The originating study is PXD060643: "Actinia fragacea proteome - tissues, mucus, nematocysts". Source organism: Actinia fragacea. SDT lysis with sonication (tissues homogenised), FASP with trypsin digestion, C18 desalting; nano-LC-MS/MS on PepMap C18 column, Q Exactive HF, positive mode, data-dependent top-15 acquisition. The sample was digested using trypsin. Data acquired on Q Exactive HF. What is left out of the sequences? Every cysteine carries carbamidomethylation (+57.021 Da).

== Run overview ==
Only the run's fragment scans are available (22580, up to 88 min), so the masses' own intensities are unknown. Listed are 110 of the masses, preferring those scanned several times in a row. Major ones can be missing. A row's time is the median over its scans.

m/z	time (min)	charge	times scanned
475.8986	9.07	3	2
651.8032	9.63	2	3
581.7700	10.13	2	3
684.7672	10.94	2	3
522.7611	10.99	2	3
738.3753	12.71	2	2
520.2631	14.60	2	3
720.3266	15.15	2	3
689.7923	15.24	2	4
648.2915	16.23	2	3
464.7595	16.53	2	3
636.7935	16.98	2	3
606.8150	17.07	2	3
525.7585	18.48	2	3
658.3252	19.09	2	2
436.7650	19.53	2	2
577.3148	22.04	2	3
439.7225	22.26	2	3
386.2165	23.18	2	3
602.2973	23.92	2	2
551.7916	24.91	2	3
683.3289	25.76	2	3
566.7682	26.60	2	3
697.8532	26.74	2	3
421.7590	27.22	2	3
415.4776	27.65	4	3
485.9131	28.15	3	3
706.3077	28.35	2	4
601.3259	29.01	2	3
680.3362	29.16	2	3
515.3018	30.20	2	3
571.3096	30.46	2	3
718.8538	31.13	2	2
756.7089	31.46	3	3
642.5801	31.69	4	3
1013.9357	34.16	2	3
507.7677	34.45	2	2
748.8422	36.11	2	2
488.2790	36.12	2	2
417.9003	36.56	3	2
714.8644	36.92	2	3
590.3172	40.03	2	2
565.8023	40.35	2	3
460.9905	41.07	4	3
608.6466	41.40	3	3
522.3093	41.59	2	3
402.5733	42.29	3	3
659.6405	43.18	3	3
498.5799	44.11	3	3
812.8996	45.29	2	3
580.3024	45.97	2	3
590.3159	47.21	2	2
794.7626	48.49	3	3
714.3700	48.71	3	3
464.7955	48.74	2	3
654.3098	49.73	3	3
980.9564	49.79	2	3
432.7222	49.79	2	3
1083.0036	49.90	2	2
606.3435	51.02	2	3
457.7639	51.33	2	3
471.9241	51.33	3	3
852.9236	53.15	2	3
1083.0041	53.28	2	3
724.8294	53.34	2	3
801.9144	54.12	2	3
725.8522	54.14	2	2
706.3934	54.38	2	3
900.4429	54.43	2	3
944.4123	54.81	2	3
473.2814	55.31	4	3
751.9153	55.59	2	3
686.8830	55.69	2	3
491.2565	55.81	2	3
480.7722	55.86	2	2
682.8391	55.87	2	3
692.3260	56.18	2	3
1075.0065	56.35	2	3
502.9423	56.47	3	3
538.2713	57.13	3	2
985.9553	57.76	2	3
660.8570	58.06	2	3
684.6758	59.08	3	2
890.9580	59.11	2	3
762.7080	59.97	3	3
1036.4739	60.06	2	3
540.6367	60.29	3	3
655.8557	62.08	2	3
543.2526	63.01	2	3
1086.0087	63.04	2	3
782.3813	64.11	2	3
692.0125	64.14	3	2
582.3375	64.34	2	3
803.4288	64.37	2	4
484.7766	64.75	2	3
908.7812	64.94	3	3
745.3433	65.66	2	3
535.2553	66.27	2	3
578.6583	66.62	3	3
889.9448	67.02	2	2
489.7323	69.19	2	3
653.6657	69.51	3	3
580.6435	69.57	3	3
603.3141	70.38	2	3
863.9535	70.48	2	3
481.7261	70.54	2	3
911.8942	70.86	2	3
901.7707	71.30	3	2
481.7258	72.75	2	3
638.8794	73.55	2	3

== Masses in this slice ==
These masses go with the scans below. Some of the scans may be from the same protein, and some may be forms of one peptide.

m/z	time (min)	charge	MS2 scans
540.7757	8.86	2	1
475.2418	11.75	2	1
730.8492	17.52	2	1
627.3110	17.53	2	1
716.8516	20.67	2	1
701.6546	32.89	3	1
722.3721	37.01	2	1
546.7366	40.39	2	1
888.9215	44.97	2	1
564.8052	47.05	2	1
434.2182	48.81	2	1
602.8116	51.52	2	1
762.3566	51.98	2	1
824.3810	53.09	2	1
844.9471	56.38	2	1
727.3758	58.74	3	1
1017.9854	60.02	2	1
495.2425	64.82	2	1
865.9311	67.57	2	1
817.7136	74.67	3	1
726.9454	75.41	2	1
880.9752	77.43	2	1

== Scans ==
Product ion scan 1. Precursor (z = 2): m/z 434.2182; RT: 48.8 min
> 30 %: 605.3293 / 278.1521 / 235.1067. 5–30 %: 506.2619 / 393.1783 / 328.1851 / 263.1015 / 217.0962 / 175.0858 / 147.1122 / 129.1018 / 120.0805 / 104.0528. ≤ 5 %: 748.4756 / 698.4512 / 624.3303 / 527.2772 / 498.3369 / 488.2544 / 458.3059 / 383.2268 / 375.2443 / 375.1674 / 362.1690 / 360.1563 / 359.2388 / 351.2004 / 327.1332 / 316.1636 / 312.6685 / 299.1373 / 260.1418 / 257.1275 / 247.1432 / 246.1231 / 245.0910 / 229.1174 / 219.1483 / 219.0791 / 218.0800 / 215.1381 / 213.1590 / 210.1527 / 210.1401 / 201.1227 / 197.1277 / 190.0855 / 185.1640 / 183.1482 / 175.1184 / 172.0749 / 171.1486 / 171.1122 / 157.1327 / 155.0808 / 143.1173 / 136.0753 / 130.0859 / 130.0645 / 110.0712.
Proposed sequence: DFVLDMK (very strong)
Protein: Na(+)/H(+) exchange regulatory cofactor NHE-RF1-like (LOC116300885, A0A6P8IG82, Actinia tenebrosa)
Interpreted peaks:
235.1067  a2+
278.1521  y2+
605.3293  y5+
506.2619  y4+
120.0805  imm F
263.1015  b2+
328.1851  internal-VLD
393.1783  y3+
147.1122  y1+
129.1018  y1-H2O+
104.0528  imm M
130.0859  y1-NH3+
219.1483  internal-FV-CO
185.1640  internal-VL-CO
260.1418  y2-H2O+
213.1590  internal-VL
245.0910  b2-H2O+
229.1174  internal-LD
488.2544  y4-H2O+
362.1690  b3+
360.1563  internal-LDM
375.1674  y3-H2O+
247.1432  internal-FV
201.1227  internal-LD-CO

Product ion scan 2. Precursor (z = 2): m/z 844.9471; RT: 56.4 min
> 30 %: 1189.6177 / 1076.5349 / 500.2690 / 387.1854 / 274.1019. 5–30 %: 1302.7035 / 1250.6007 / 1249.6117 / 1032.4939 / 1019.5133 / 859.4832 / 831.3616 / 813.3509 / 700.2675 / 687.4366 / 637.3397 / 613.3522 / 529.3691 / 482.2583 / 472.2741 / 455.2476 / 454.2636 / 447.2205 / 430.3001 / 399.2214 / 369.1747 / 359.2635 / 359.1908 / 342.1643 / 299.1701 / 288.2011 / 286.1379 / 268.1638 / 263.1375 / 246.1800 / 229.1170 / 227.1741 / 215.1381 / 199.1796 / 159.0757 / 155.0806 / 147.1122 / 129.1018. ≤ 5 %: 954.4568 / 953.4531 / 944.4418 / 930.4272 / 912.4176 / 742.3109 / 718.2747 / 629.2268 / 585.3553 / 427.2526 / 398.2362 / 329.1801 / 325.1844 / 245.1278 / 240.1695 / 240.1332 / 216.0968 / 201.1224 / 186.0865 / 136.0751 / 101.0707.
Proposed sequence: TGDLLIGCGN[Deamidated]GTVAIVK (very strong)
Protein: Cilia- and flagella-associated protein 52 (LOC116302368, A0A6P8IKM7, Actinia tenebrosa)
Interpreted peaks:
1076.5349  y11+
274.1019  b3+
1189.6177  y12+
500.2690  b5+
387.1854  b4+
472.2741  a5+
482.2583  b5-H2O+
359.1908  a4+
430.3001  y4+
859.4832  y9+
129.1018  y1-H2O+
1019.5133  y10+
227.1741  internal-LL
1302.7035  y13+
246.1800  y2+
687.4366  y7+
369.1747  b4-H2O+
286.1379  internal-GDL
199.1796  internal-LL-CO
147.1122  y1+
613.3522  b6+
359.2635  y3+
399.2214  internal-GDLL
159.0757  b2+
229.1170  internal-DL
529.3691  y5+
585.3553  a6+
329.1801  internal-GTVA
201.1224  internal-TV

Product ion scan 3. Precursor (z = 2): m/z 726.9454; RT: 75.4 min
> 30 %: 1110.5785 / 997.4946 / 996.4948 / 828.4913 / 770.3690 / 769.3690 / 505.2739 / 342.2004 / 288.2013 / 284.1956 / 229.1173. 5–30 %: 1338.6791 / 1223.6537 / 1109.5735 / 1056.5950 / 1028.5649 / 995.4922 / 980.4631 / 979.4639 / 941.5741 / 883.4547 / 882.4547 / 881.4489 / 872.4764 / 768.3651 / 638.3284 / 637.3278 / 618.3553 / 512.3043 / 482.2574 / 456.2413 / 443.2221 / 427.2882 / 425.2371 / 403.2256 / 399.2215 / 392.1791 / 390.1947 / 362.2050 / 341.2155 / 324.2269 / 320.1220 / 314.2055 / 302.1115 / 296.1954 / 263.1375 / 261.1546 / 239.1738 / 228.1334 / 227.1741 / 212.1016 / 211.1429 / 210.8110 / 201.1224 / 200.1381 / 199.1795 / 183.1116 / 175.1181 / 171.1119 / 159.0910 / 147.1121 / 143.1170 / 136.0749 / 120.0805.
Proposed sequence: GIIIDIPIIPFNK (very strong)
Protein: alpha-L-fucosidase (LOC116298073, A0A6P8I364, Actinia tenebrosa)
Interpreted peaks:
505.2739  y4+
828.4913  y7+
284.1956  b3+
120.0805  imm F
512.3043  b5+
261.1546  y2+
171.1119  b2+
1056.5950  y9+
941.5741  y8+
143.1170  a2+
618.3553  y5+
147.1121  y1+

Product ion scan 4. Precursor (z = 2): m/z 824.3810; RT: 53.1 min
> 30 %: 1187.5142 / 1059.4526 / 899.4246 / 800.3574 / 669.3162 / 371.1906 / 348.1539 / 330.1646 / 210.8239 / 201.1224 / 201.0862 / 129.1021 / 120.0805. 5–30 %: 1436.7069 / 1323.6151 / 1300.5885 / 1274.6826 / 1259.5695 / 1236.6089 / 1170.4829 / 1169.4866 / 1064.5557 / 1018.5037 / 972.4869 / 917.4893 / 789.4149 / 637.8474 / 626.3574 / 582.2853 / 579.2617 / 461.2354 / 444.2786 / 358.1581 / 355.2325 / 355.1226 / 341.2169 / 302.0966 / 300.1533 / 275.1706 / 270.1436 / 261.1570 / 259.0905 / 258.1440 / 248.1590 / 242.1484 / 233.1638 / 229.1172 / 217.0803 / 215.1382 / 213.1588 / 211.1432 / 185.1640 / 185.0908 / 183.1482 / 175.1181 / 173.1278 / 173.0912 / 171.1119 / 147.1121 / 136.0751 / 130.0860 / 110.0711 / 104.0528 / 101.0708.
Proposed sequence: AEFIQCVMSGNYTK (very strong)
Protein: Transcription initiation factor TFIID subunit 11-like (LOC116304670, A0A6P8IW07, Actinia tenebrosa)
Interpreted peaks:
120.0805  imm F
201.0862  b2+
1059.4526  y9+
348.1539  b3+
1187.5142  y10+
800.3574  y7+
129.1021  y1-H2O+
669.3162  y6+
899.4246  y8+
147.1121  y1+
136.0751  imm Y
233.1638  internal-FI-CO
1170.4829  y10-NH3+
242.1484  internal-IQ
1300.5885  y11+
101.0708  imm Q
582.2853  y5+
173.0912  a2+
104.0528  imm M
248.1590  y2+
130.0860  y1-NH3+
261.1570  internal-FI
461.2354  b4+

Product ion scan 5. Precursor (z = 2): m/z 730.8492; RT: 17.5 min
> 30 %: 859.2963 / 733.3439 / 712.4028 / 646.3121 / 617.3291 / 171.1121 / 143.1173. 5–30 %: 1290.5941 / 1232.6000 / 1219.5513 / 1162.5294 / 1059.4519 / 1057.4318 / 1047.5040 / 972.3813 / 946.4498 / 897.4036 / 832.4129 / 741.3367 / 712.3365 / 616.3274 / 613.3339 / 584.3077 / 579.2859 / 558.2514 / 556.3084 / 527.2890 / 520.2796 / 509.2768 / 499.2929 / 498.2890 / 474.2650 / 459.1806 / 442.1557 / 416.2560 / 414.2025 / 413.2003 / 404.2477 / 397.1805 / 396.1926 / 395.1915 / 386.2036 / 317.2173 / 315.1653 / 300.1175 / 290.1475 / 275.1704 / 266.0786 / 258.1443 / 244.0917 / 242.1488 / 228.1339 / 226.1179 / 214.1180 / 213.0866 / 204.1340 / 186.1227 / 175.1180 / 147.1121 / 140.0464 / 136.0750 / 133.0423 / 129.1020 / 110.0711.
Proposed sequence: GIAGDTNVSGDAQQK (very strong)
Protein: Fructose-1,6-bisphosphatase isozyme 2 (LOC116299279, A0A6P8I5E0, Actinia tenebrosa)
Interpreted peaks:
733.3439  y7+
143.1173  a2+
171.1121  b2+
646.3121  y6+
474.2650  y4+
129.1020  y1-H2O+
832.4129  y8+
946.4498  y9+
1047.5040  y10+
315.1653  internal-TNV
1219.5513  y12+
244.0917  internal-AGD
186.1227  internal-NV-CO
386.2036  y3-NH3+
1290.5941  y13+
147.1121  y1+
258.1443  y2-NH3+
242.1488  b3+
275.1704  y2+
214.1180  internal-NV
1162.5294  y11+

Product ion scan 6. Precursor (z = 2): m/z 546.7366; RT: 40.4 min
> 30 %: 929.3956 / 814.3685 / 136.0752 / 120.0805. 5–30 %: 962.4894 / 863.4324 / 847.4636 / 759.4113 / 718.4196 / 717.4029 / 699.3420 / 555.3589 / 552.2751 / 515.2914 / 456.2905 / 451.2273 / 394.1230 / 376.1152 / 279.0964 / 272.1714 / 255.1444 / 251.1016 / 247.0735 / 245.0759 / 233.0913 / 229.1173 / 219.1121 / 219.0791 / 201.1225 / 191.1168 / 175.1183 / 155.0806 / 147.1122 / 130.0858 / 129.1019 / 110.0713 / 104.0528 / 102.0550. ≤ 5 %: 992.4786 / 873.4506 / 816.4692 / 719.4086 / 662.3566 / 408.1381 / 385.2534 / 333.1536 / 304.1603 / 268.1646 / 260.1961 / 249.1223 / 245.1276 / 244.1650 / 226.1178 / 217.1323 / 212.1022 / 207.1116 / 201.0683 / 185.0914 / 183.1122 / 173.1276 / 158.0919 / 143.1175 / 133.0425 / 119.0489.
Proposed sequence: YDDFTFER (very strong)
Protein: Cilia- and flagella-associated protein 52 (LOC116302368, A0A6P8IKM7, Actinia tenebrosa)
Interpreted peaks:
136.0752  imm Y
120.0805  imm F
814.3685  y6+
929.3956  y7+
175.1183  y1+
699.3420  y5+
552.2751  y4+
251.1016  a2+
376.1152  b3-H2O+
279.0964  b2+
394.1230  b3+
451.2273  y3+
102.0550  imm E
304.1603  y2+
158.0919  y1-NH3+
249.1223  internal-FT

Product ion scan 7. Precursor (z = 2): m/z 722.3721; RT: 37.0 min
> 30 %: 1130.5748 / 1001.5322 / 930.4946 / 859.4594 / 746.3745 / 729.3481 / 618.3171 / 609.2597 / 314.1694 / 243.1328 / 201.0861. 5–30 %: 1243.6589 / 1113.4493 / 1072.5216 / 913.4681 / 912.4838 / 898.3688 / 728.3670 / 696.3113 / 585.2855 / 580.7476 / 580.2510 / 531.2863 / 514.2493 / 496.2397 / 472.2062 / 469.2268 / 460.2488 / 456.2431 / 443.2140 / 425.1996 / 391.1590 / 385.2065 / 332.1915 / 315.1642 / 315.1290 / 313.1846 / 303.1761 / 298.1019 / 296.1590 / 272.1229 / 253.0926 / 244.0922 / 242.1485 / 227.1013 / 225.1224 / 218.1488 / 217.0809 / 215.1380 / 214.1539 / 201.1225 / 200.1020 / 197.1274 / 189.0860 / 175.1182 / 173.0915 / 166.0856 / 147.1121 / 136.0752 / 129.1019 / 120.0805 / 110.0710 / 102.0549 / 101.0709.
Proposed sequence: not identified

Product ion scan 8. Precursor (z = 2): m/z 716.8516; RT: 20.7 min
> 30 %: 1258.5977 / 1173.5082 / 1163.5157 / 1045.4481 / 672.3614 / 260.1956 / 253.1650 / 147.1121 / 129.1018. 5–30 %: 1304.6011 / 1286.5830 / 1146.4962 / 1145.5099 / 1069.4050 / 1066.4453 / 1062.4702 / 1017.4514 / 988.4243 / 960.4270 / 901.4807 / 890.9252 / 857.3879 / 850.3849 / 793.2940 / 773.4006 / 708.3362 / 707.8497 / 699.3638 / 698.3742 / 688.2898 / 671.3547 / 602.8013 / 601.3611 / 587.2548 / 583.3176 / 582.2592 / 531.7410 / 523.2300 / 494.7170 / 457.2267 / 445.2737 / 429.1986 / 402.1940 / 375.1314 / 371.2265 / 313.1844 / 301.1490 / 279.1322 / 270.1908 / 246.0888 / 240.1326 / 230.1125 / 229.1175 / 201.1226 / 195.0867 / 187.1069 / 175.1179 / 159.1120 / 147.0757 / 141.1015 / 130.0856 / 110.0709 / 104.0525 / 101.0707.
Proposed sequence: IRPTDCNMGQLK (strong)
Protein: Cilia- and flagella-associated protein 52 (LOC116302368, A0A6P8IKM7, Actinia tenebrosa)
Interpreted peaks:
1173.5082  b10+
129.1018  y1-H2O+
147.1121  y1+
253.1650  b2-NH3+
1163.5157  y10+
260.1956  y2+
1045.4481  b9+
1258.5977  a11+
270.1908  b2+
583.3176  b5+
857.3879  b7+
708.3362  p-NH3++
1145.5099  y10-H2O+
1286.5830  b11+
130.0856  y1-NH3+
707.8497  p-H2O++
988.4243  b8+
850.3849  y7+
101.0707  imm Q
445.2737  y4+
429.1986  b7++
371.2265  y3-NH3+
523.2300  b9++
1146.4962  y10-NH3+
104.0525  imm M
960.4270  a8+
582.2592  y10++
246.0888  internal-NM
494.7170  b8++
1017.4514  a9+
587.2548  b10++

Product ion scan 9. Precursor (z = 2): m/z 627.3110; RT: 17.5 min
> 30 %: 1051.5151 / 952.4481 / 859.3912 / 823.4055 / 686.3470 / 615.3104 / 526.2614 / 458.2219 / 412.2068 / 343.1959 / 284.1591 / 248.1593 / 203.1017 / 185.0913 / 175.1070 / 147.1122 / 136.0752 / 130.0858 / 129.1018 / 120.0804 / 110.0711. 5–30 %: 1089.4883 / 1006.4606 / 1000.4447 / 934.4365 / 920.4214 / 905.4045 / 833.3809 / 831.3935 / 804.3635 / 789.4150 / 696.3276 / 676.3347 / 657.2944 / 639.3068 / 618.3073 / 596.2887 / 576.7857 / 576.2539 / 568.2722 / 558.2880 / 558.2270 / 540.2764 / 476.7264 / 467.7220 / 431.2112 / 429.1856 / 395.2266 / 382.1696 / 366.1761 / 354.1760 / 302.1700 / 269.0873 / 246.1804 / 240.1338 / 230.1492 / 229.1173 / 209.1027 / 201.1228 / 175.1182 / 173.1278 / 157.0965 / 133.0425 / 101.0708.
Proposed sequence: TTVEHAGYFTK (very strong)
Protein: Uncharacterized protein LOC116298266 (LOC116298266, A0A6P8I4W3, Actinia tenebrosa)
Interpreted peaks:
823.4055  y7+
130.0858  y1-NH3+
686.3470  y6+
952.4481  y8+
147.1122  y1+
129.1018  y1-H2O+
1051.5151  y9+
203.1017  b2+
175.1070  a2+
185.0913  b2-H2O+
248.1593  y2+
615.3104  y5+
284.1591  b3-H2O+
412.2068  y7++
110.0711  imm H
120.0804  imm F
526.2614  y9++
859.3912  b8+
136.0752  imm Y
576.7857  y10++
476.7264  y8++
1006.4606  b9+
934.4365  y8-H2O+
568.2722  b5+
639.3068  b6+
395.2266  y3+
696.3276  b7+
467.7220  y8-H2O++
201.1228  internal-TV
230.1492  y2-H2O+
618.3073  p-H2O++
173.1278  internal-TV-CO
229.1173  internal-VE
831.3935  a8+
540.2764  y4-H2O+
429.1856  internal-HAGY
209.1027  internal-HA
558.2880  y4+
366.1761  internal-VEH
431.2112  b4+
302.1700  b3+
1089.4883  b10-H2O+

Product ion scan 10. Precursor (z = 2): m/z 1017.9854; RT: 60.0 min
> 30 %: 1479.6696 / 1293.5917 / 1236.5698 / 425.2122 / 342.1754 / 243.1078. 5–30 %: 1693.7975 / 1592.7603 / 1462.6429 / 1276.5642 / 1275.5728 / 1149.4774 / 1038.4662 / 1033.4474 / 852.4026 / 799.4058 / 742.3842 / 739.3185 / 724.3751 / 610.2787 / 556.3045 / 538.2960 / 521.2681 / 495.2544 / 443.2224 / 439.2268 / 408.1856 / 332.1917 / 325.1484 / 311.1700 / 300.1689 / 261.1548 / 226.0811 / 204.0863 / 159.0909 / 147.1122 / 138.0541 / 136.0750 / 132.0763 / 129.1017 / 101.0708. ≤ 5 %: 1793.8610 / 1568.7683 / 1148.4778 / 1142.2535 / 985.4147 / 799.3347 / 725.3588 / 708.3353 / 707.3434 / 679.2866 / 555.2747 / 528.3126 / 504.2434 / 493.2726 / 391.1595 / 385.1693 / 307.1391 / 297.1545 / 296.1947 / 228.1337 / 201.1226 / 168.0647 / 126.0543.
Proposed sequence: NQVTLWGPTGEIEDYANK (strong)
Protein: Alpha-N-acetylglucosaminidase (LOC116304740, A0A6P8IWN3, Actinia tenebrosa)
Interpreted peaks:
1293.5917  y12+
243.1078  b2+
1479.6696  y13+
342.1754  b3+
425.2122  b4-H2O+
1236.5698  y11+
538.2960  b5-H2O+
1693.7975  y15+
443.2224  b4+
226.0811  b2-NH3+
1592.7603  y14+
852.4026  y7+
159.0909  imm W
610.2787  y5+
556.3045  b5+
495.2544  y4+
739.3185  y6+
261.1548  y2+
1038.4662  y9+
332.1917  y3+
799.4058  b7+
325.1484  b3-NH3+
136.0750  imm Y
101.0708  imm Q
129.1017  y1-H2O+
1276.5642  y12-NH3+
1275.5728  y12-H2O+
1462.6429  y13-NH3+
147.1122  y1+
742.3842  b6+
724.3751  b6-H2O+
300.1689  internal-LW
385.1693  internal-PTGE
201.1226  internal-VT
725.3588  b6-NH3+
228.1337  internal-QV
528.3126  a5+

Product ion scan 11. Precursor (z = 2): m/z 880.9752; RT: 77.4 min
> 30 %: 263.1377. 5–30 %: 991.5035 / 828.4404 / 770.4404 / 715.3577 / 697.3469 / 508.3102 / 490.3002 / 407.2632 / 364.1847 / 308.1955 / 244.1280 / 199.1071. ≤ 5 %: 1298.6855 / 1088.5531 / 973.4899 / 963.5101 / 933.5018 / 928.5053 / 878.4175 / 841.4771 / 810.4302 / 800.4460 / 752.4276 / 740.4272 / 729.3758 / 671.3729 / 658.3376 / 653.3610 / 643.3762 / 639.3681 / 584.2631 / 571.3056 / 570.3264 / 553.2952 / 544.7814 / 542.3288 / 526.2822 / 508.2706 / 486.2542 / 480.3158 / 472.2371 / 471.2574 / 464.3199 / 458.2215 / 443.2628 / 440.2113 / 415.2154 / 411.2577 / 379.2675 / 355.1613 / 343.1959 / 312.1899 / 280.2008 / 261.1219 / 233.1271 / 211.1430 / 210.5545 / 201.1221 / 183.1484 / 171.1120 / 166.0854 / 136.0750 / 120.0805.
Proposed sequence: SGVVDLSGIYPPIVTPF (very strong)
Protein: 4-hydroxy-2-oxoglutarate aldolase, mitochondrial (LOC116307006, A0A6P8J0M2, Actinia tenebrosa)
Interpreted peaks:
263.1377  y2+
508.3102  internal-PPIVT
364.1847  y3+
770.4404  y7+
407.2632  internal-PPIV
828.4404  b9+
308.1955  internal-PPI
991.5035  b10+
715.3577  b8+
244.1280  b3+
199.1071  internal-TP
697.3469  b8-H2O+
440.2113  b5-H2O+
171.1120  internal-GI
458.2215  b5+
800.4460  a9+
571.3056  b6+
752.4276  y7-H2O+
553.2952  b6-H2O+
810.4302  b9-H2O+
973.4899  b10-H2O+
136.0750  imm Y
411.2577  internal-PIVT
658.3376  b7+
343.1959  b4+
471.2574  internal-IYPP
933.5018  y8+
166.0854  y1+
1298.6855  b13+
183.1484  internal-PI-CO
963.5101  a10+
201.1221  internal-LS
1088.5531  b11+
211.1430  internal-PI
233.1271  internal-YP-CO
415.2154  internal-VDLS
261.1219  internal-YP
120.0805  imm F

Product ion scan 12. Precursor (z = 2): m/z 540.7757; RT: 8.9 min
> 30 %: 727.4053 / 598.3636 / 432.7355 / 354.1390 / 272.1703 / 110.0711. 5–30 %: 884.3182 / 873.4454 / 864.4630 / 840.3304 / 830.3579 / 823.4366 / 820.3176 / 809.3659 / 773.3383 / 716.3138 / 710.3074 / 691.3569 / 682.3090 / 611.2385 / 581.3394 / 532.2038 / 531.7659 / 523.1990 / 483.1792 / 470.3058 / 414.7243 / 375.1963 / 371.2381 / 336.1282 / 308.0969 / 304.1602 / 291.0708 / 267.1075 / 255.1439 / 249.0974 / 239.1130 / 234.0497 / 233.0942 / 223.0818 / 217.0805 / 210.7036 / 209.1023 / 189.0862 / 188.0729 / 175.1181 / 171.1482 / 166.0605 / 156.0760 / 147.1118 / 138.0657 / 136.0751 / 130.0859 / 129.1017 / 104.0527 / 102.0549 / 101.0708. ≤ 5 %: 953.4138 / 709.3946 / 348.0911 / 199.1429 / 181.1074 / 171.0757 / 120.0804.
Proposed sequence: SEHEQVVPR (very strong)
Protein: Large ribosomal subunit protein uL22 (LOC116294631, A0A6P8HZM7, Actinia tenebrosa)
Interpreted peaks:
432.7355  y7++
727.4053  y6+
110.0711  imm H
598.3636  y5+
354.1390  b3+
272.1703  y2+
864.4630  y7+
175.1181  y1+
267.1075  internal-EH
470.3058  y4+
255.1439  y2-NH3+
171.1482  internal-VV-CO
371.2381  y3+
336.1282  b3-H2O+
189.0862  a2+
611.2385  b5+
249.0974  internal-EH-H2O
483.1792  b4+
239.1130  internal-EH-CO
710.3074  b6+
531.7659  p-H2O++
101.0708  imm Q
102.0549  imm E
217.0805  b2+
682.3090  a6+
581.3394  y5-NH3+
709.3946  y6-H2O+
199.1429  internal-VV

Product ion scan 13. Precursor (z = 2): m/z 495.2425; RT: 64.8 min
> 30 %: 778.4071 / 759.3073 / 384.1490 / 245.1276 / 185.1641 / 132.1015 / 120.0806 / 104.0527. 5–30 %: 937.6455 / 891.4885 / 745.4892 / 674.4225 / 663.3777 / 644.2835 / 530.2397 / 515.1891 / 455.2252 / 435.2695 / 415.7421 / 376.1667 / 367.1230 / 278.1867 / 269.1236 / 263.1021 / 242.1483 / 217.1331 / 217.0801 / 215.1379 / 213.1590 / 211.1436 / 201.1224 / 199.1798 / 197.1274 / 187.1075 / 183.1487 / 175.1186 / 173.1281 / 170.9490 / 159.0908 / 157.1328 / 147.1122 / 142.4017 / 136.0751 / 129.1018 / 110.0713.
Proposed sequence: FPMPGNDVI (very strong)
Protein: Serine hydroxymethyltransferase (LOC116294984, A0A6P8HQA2, Actinia tenebrosa)
Interpreted peaks:
384.1490  internal-PGND
132.1015  y1+
120.0806  imm F
759.3073  b7+
104.0527  imm M
245.1276  b2+
269.1236  internal-PGN
217.1331  a2+
644.2835  b6+
376.1667  b3+
213.1590  y2-H2O+
530.2397  b5+

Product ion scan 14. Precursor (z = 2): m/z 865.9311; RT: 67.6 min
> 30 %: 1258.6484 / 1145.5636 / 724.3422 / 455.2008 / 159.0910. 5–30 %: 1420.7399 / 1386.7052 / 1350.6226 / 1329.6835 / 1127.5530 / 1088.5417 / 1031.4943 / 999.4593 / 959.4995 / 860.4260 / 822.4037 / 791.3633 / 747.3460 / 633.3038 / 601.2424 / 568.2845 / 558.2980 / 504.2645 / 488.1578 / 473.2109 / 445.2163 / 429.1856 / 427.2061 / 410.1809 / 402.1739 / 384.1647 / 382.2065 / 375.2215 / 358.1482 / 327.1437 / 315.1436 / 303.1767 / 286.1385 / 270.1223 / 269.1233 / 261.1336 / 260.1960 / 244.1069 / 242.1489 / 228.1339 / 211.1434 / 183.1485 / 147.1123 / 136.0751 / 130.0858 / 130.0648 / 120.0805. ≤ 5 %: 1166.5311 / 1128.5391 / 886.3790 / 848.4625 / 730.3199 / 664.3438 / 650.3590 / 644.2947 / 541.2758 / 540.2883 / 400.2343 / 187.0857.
Proposed sequence: GTWGAIGEVLNEEDLK (very strong)
Protein: Programmed cell death protein 4 (LOC116296343, A0A6P8HUW4, Actinia tenebrosa)
Interpreted peaks:
1145.5636  y10+
159.0910  imm W
1258.6484  y11+
455.2008  b5-H2O+
860.4260  y7+
747.3460  y6+
959.4995  y8+
1386.7052  y13+
315.1436  internal-WGA
568.2845  b6-H2O+
473.2109  b5+
1088.5417  y9+
1329.6835  y12+
242.1489  internal-GAI
260.1960  y2+
147.1123  y1+
504.2645  y4+
327.1437  b3-H2O+
244.1069  internal-WG
445.2163  a5+
633.3038  y5+
384.1647  b4-H2O+
375.2215  y3+
402.1739  b4+
286.1385  internal-GEV
488.1578  internal-NEED
228.1339  internal-LN
1127.5530  y10-H2O+
130.0858  y1-NH3+
730.3199  y6-NH3+
1128.5391  y10-NH3+

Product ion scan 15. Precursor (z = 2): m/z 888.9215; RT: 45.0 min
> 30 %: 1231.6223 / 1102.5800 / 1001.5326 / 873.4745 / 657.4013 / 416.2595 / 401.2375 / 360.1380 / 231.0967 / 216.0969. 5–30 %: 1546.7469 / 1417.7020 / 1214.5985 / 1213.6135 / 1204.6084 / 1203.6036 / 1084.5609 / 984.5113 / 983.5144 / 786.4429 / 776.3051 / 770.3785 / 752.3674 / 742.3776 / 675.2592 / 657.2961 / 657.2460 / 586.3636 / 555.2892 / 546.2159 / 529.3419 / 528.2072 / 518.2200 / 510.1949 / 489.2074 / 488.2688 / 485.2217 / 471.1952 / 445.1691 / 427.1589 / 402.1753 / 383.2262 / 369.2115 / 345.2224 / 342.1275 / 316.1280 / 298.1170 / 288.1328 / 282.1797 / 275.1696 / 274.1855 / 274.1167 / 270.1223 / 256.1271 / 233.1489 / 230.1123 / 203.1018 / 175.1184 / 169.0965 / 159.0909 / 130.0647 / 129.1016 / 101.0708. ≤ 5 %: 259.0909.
Proposed sequence: no confident match

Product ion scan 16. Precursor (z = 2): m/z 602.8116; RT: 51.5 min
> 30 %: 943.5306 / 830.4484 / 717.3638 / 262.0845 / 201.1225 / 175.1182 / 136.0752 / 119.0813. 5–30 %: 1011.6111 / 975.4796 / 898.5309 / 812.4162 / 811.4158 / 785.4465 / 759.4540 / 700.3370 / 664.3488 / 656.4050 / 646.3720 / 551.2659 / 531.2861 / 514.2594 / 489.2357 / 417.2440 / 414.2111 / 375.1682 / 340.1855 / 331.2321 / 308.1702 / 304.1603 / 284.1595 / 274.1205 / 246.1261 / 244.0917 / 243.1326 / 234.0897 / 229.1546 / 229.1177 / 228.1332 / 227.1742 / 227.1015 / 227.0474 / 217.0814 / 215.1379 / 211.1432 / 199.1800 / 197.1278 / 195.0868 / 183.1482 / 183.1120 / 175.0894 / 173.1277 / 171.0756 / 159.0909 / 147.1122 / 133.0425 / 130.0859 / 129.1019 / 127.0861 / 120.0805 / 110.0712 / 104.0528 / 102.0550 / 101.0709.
Proposed sequence: TCIIWNLER (very strong)
Protein: Cilia- and flagella-associated protein 52 (LOC116302368, A0A6P8IKM7, Actinia tenebrosa)
Interpreted peaks:
717.3638  y5+
830.4484  y6+
262.0845  b2+
943.5306  y7+
175.1182  y1+
375.1682  b3+
531.2861  y4+
234.0897  a2+
159.0909  imm W
246.1261  internal-CI-CO
199.1800  internal-II-CO
274.1205  internal-CI
243.1326  internal-LE
133.0425  imm C(cam)
215.1379  internal-LE-CO
102.0550  imm E
227.1742  internal-II
414.2111  internal-IWN
700.3370  y5-NH3+
228.1332  internal-NL
304.1603  y2+
514.2594  y4-NH3+
417.2440  y3+

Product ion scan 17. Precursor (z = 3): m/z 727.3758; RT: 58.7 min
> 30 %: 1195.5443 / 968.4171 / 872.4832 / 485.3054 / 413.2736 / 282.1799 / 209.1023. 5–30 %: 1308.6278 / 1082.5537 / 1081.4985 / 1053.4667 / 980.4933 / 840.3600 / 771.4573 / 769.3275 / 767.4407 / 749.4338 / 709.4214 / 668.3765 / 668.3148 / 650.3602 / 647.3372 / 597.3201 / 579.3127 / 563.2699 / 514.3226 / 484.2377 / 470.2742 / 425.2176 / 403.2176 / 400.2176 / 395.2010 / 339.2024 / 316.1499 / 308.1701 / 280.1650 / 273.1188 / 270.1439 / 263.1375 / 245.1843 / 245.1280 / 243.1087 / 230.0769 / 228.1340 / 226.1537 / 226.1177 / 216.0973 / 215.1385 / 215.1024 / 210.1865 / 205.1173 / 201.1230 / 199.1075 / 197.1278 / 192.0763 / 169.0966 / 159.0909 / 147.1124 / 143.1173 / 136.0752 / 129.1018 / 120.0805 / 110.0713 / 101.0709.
Proposed sequence: AHVSWSGDQLNIPKPFPTVS (very strong)
Protein: Alpha-N-acetylglucosaminidase (LOC116304740, A0A6P8IWN3, Actinia tenebrosa)
Interpreted peaks:
872.4832  y8+
209.1023  b2+
1195.5443  b11+
968.4171  b9+
1308.6278  b12+
308.1701  b3+
403.2176  y4+
120.0805  imm F
668.3765  internal-PKPFPT
647.3372  y6+
840.3600  b8+
470.2742  internal-PKPF
205.1173  y2+
101.0709  imm Q
159.0909  imm W
563.2699  b5-H2O+
395.2010  b4+
668.3148  b6+
110.0713  imm H
1081.4985  b10+

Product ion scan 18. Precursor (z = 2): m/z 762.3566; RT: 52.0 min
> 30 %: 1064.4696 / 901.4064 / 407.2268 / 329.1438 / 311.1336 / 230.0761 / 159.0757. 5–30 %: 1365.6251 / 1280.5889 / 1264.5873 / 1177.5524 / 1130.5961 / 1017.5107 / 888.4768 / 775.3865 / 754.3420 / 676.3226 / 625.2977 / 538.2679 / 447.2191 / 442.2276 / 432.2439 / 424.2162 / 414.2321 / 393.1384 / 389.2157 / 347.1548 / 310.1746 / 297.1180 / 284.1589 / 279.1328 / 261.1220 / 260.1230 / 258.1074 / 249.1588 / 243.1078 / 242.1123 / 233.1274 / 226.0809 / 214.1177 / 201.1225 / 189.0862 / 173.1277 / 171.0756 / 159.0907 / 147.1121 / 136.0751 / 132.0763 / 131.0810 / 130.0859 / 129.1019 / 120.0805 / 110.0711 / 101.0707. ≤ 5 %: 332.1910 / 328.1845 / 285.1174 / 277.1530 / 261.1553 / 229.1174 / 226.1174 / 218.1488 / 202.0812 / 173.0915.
Proposed sequence: SATSIYFESMPYK (very strong)
Protein: Serine hydroxymethyltransferase (LOC116294984, A0A6P8HQA2, Actinia tenebrosa)
Interpreted peaks:
407.2268  y3+
1064.4696  y8+
329.1438  b4-H2O+
159.0757  b2+
901.4064  y7+
136.0751  imm Y
147.1121  y1+
1264.5873  y10+
625.2977  y5+
131.0810  a2+
1177.5524  y9+
754.3420  y6+
538.2679  y4+
260.1230  b3+
242.1123  b3-H2O+
129.1019  y1-H2O+
442.2276  b5-H2O+
120.0805  imm F
261.1220  internal-PY
310.1746  y2+
171.0756  internal-TS-H2O
201.1225  internal-SI
233.1274  internal-PY-CO
173.1277  internal-SI-CO
347.1548  b4+
130.0859  y1-NH3+
389.2157  y3-H2O+
189.0862  internal-TS
1365.6251  y11+
249.1588  internal-IY-CO
173.0915  internal-AT
277.1530  internal-IY

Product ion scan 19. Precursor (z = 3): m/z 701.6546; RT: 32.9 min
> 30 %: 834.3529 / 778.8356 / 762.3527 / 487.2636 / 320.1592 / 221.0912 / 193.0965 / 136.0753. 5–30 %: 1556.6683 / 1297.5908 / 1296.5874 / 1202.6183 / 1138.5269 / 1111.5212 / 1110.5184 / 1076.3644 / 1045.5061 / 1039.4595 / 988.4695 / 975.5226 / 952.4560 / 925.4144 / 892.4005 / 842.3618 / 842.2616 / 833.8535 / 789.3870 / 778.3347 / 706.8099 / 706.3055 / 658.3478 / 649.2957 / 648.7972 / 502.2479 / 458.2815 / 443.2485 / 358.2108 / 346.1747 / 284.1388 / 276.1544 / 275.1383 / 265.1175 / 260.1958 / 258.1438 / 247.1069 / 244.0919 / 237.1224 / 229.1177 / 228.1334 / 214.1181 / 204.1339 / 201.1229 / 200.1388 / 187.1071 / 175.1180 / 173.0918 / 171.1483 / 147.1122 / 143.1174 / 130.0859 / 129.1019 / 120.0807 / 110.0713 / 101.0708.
Proposed sequence: GYVVQGSN[Deamidated]GESAYMRPEEK with an M+1 precursor (strong)
Protein: 4-hydroxy-2-oxoglutarate aldolase, mitochondrial (LOC116307006, A0A6P8J0M2, Actinia tenebrosa)
Interpreted peaks:
221.0912  b2+
320.1592  b3+
136.0753  imm Y
193.0965  a2+
834.3529  y15-NH3++ 13C
778.8356  y14++ 13C
147.1122  y1+
833.8535  y15-NH3++
778.3347  y14++
129.1019  y1-H2O+
649.2957  y11++ 13C
101.0708  imm Q
1111.5212  y9+ 13C
952.4560  y7+
1297.5908  y11+ 13C
706.8099  y12++ 13C
648.7972  y11++
658.3478  y5+
258.1438  y2-H2O+
706.3055  y12++
789.3870  y6+
1110.5184  y9+
276.1544  y2+
502.2479  y4+
1296.5874  y11+
842.3618  y15++
130.0859  y1-NH3+

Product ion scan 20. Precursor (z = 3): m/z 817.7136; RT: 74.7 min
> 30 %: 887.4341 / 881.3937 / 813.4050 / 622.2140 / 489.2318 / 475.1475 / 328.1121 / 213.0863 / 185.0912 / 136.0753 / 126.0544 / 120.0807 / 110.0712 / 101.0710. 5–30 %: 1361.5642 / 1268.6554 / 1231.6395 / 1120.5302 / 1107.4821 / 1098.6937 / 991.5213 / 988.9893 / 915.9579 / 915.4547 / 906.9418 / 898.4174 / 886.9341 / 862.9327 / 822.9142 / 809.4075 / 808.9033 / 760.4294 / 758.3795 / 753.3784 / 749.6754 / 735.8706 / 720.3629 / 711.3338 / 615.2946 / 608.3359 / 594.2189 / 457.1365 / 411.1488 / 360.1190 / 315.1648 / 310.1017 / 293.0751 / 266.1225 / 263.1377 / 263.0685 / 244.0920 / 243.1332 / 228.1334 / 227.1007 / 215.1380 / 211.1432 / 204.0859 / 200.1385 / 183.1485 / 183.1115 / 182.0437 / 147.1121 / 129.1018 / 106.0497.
Proposed sequence: unknown

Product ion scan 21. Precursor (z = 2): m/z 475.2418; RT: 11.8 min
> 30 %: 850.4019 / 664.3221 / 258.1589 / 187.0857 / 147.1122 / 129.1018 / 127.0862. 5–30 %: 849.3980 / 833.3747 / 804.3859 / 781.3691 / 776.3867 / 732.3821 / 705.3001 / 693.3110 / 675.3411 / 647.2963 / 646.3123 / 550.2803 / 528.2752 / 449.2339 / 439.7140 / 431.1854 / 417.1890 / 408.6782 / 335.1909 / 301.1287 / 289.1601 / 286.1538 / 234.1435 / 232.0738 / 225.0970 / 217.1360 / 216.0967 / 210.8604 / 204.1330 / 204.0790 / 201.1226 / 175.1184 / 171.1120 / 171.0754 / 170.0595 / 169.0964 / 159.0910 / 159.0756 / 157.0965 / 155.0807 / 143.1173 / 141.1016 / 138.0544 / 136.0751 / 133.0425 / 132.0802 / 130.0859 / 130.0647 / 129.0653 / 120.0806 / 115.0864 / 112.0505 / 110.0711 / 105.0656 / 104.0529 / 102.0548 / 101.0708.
Proposed sequence: VWNTNTSK (very strong)
Protein: Cilia- and flagella-associated protein 52 (LOC116302368, A0A6P8IKM7, Actinia tenebrosa)
Interpreted peaks:
664.3221  y6+
129.1018  y1-H2O+
258.1589  a2+
850.4019  y7+
147.1122  y1+
130.0859  y1-NH3+
550.2803  y5+
647.2963  y6-NH3+
159.0910  imm W
646.3123  y6-H2O+
286.1538  b2+
335.1909  y3+
234.1435  y2+
449.2339  y4+
833.3747  y7-NH3+
417.1890  y7-NH3++
431.1854  internal-NTNT

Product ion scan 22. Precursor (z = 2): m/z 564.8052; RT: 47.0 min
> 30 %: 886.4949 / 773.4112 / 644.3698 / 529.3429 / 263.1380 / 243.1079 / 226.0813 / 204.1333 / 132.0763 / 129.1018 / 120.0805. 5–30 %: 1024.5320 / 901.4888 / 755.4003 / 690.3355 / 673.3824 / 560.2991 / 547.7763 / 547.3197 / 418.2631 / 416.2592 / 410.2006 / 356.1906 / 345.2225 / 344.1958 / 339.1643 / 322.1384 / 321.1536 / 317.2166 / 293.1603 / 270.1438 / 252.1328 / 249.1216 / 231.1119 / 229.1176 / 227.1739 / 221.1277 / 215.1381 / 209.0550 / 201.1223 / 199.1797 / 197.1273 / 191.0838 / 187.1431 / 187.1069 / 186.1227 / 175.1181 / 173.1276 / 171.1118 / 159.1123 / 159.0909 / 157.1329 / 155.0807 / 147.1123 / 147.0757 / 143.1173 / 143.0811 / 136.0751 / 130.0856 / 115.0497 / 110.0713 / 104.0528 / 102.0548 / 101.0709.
Proposed sequence: NQLEDLAGLR (very strong)
Protein: General vesicular transport factor p115-like (LOC116292308, A0A6P8HRX1, Actinia tenebrosa)
Interpreted peaks:
886.4949  y8+
773.4112  y7+
243.1079  b2+
226.0813  b2-NH3+
529.3429  y5+
644.3698  y6+
175.1181  y1+
416.2592  y4+
345.2225  y3+
755.4003  y7-H2O+
101.0709  imm Q
356.1906  b3+
102.0548  imm E
339.1643  b3-NH3+

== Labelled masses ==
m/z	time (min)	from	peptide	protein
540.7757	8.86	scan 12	SEHEQVVPR	Large ribosomal subunit protein uL22 (A0A6P8HZM7)
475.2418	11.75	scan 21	VWNTNTSK	Cilia- and flagella-associated protein 52 (A0A6P8IKM7)
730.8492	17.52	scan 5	GIAGDTNVSGDAQQK	Fructose-1,6-bisphosphatase isozyme 2 (A0A6P8I5E0)
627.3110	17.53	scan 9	TTVEHAGYFTK	Uncharacterized protein LOC116298266 (A0A6P8I4W3)
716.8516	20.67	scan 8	IRPTDCNMGQLK	Cilia- and flagella-associated protein 52 (A0A6P8IKM7)
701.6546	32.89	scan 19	GYVVQGSN[Deamidated]GESAYMRPEEK with an M+1 precursor	4-hydroxy-2-oxoglutarate aldolase, mitochondrial (A0A6P8J0M2)
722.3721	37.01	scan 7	unknown	-
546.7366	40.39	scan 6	YDDFTFER	Cilia- and flagella-associated protein 52 (A0A6P8IKM7)
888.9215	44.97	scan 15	unknown	-
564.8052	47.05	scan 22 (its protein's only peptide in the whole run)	NQLEDLAGLR	General vesicular transport factor p115-like (A0A6P8HRX1) (rests on one peptide)
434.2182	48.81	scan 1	DFVLDMK	Na(+)/H(+) exchange regulatory cofactor NHE-RF1-like (A0A6P8IG82)
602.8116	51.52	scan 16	TCIIWNLER	Cilia- and flagella-associated protein 52 (A0A6P8IKM7)
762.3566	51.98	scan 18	SATSIYFESMPYK	Serine hydroxymethyltransferase (A0A6P8HQA2)
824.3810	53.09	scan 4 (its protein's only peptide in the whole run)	AEFIQCVMSGNYTK	Transcription initiation factor TFIID subunit 11-like (A0A6P8IW07) (rests on one peptide)
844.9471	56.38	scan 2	TGDLLIGCGN[Deamidated]GTVAIVK	Cilia- and flagella-associated protein 52 (A0A6P8IKM7)
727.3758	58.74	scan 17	AHVSWSGDQLNIPKPFPTVS	Alpha-N-acetylglucosaminidase (A0A6P8IWN3)
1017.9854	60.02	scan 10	NQVTLWGPTGEIEDYANK	Alpha-N-acetylglucosaminidase (A0A6P8IWN3)
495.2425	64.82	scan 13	FPMPGNDVI	Serine hydroxymethyltransferase (A0A6P8HQA2)
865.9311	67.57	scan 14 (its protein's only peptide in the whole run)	GTWGAIGEVLNEEDLK	Programmed cell death protein 4 (A0A6P8HUW4) (rests on one peptide)
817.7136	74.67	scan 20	unknown	-
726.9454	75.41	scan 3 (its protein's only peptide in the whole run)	GIIIDIPIIPFNK	alpha-L-fucosidase (A0A6P8I364) (rests on one peptide)
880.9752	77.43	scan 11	SGVVDLSGIYPPIVTPF	4-hydroxy-2-oxoglutarate aldolase, mitochondrial (A0A6P8J0M2)

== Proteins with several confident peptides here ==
- Scans 2, 6, 8, 16 and 21: 5 peptides of Cilia- and flagella-associated protein 52 (LOC116302368, A0A6P8IKM7, Actinia tenebrosa). These scans cover residues 196-207, 263-279, 326-333, 365-372 and 494-502 of its 628 residues.
- Scans 10 and 17: 2 peptides of Alpha-N-acetylglucosaminidase (LOC116304740, A0A6P8IWN3, Actinia tenebrosa). These scans cover residues 121-140 and 666-683 of its 763 residues.
- Scans 11 and 19: 2 peptides of 4-hydroxy-2-oxoglutarate aldolase, mitochondrial (LOC116307006, A0A6P8J0M2, Actinia tenebrosa). These scans cover residues 61-77 and 102-120 of its 359 residues.
- Scans 13 and 18: 2 peptides of Serine hydroxymethyltransferase (LOC116294984, A0A6P8HQA2, Actinia tenebrosa). These scans cover residues 154-166 and 465-473 of its 473 residues.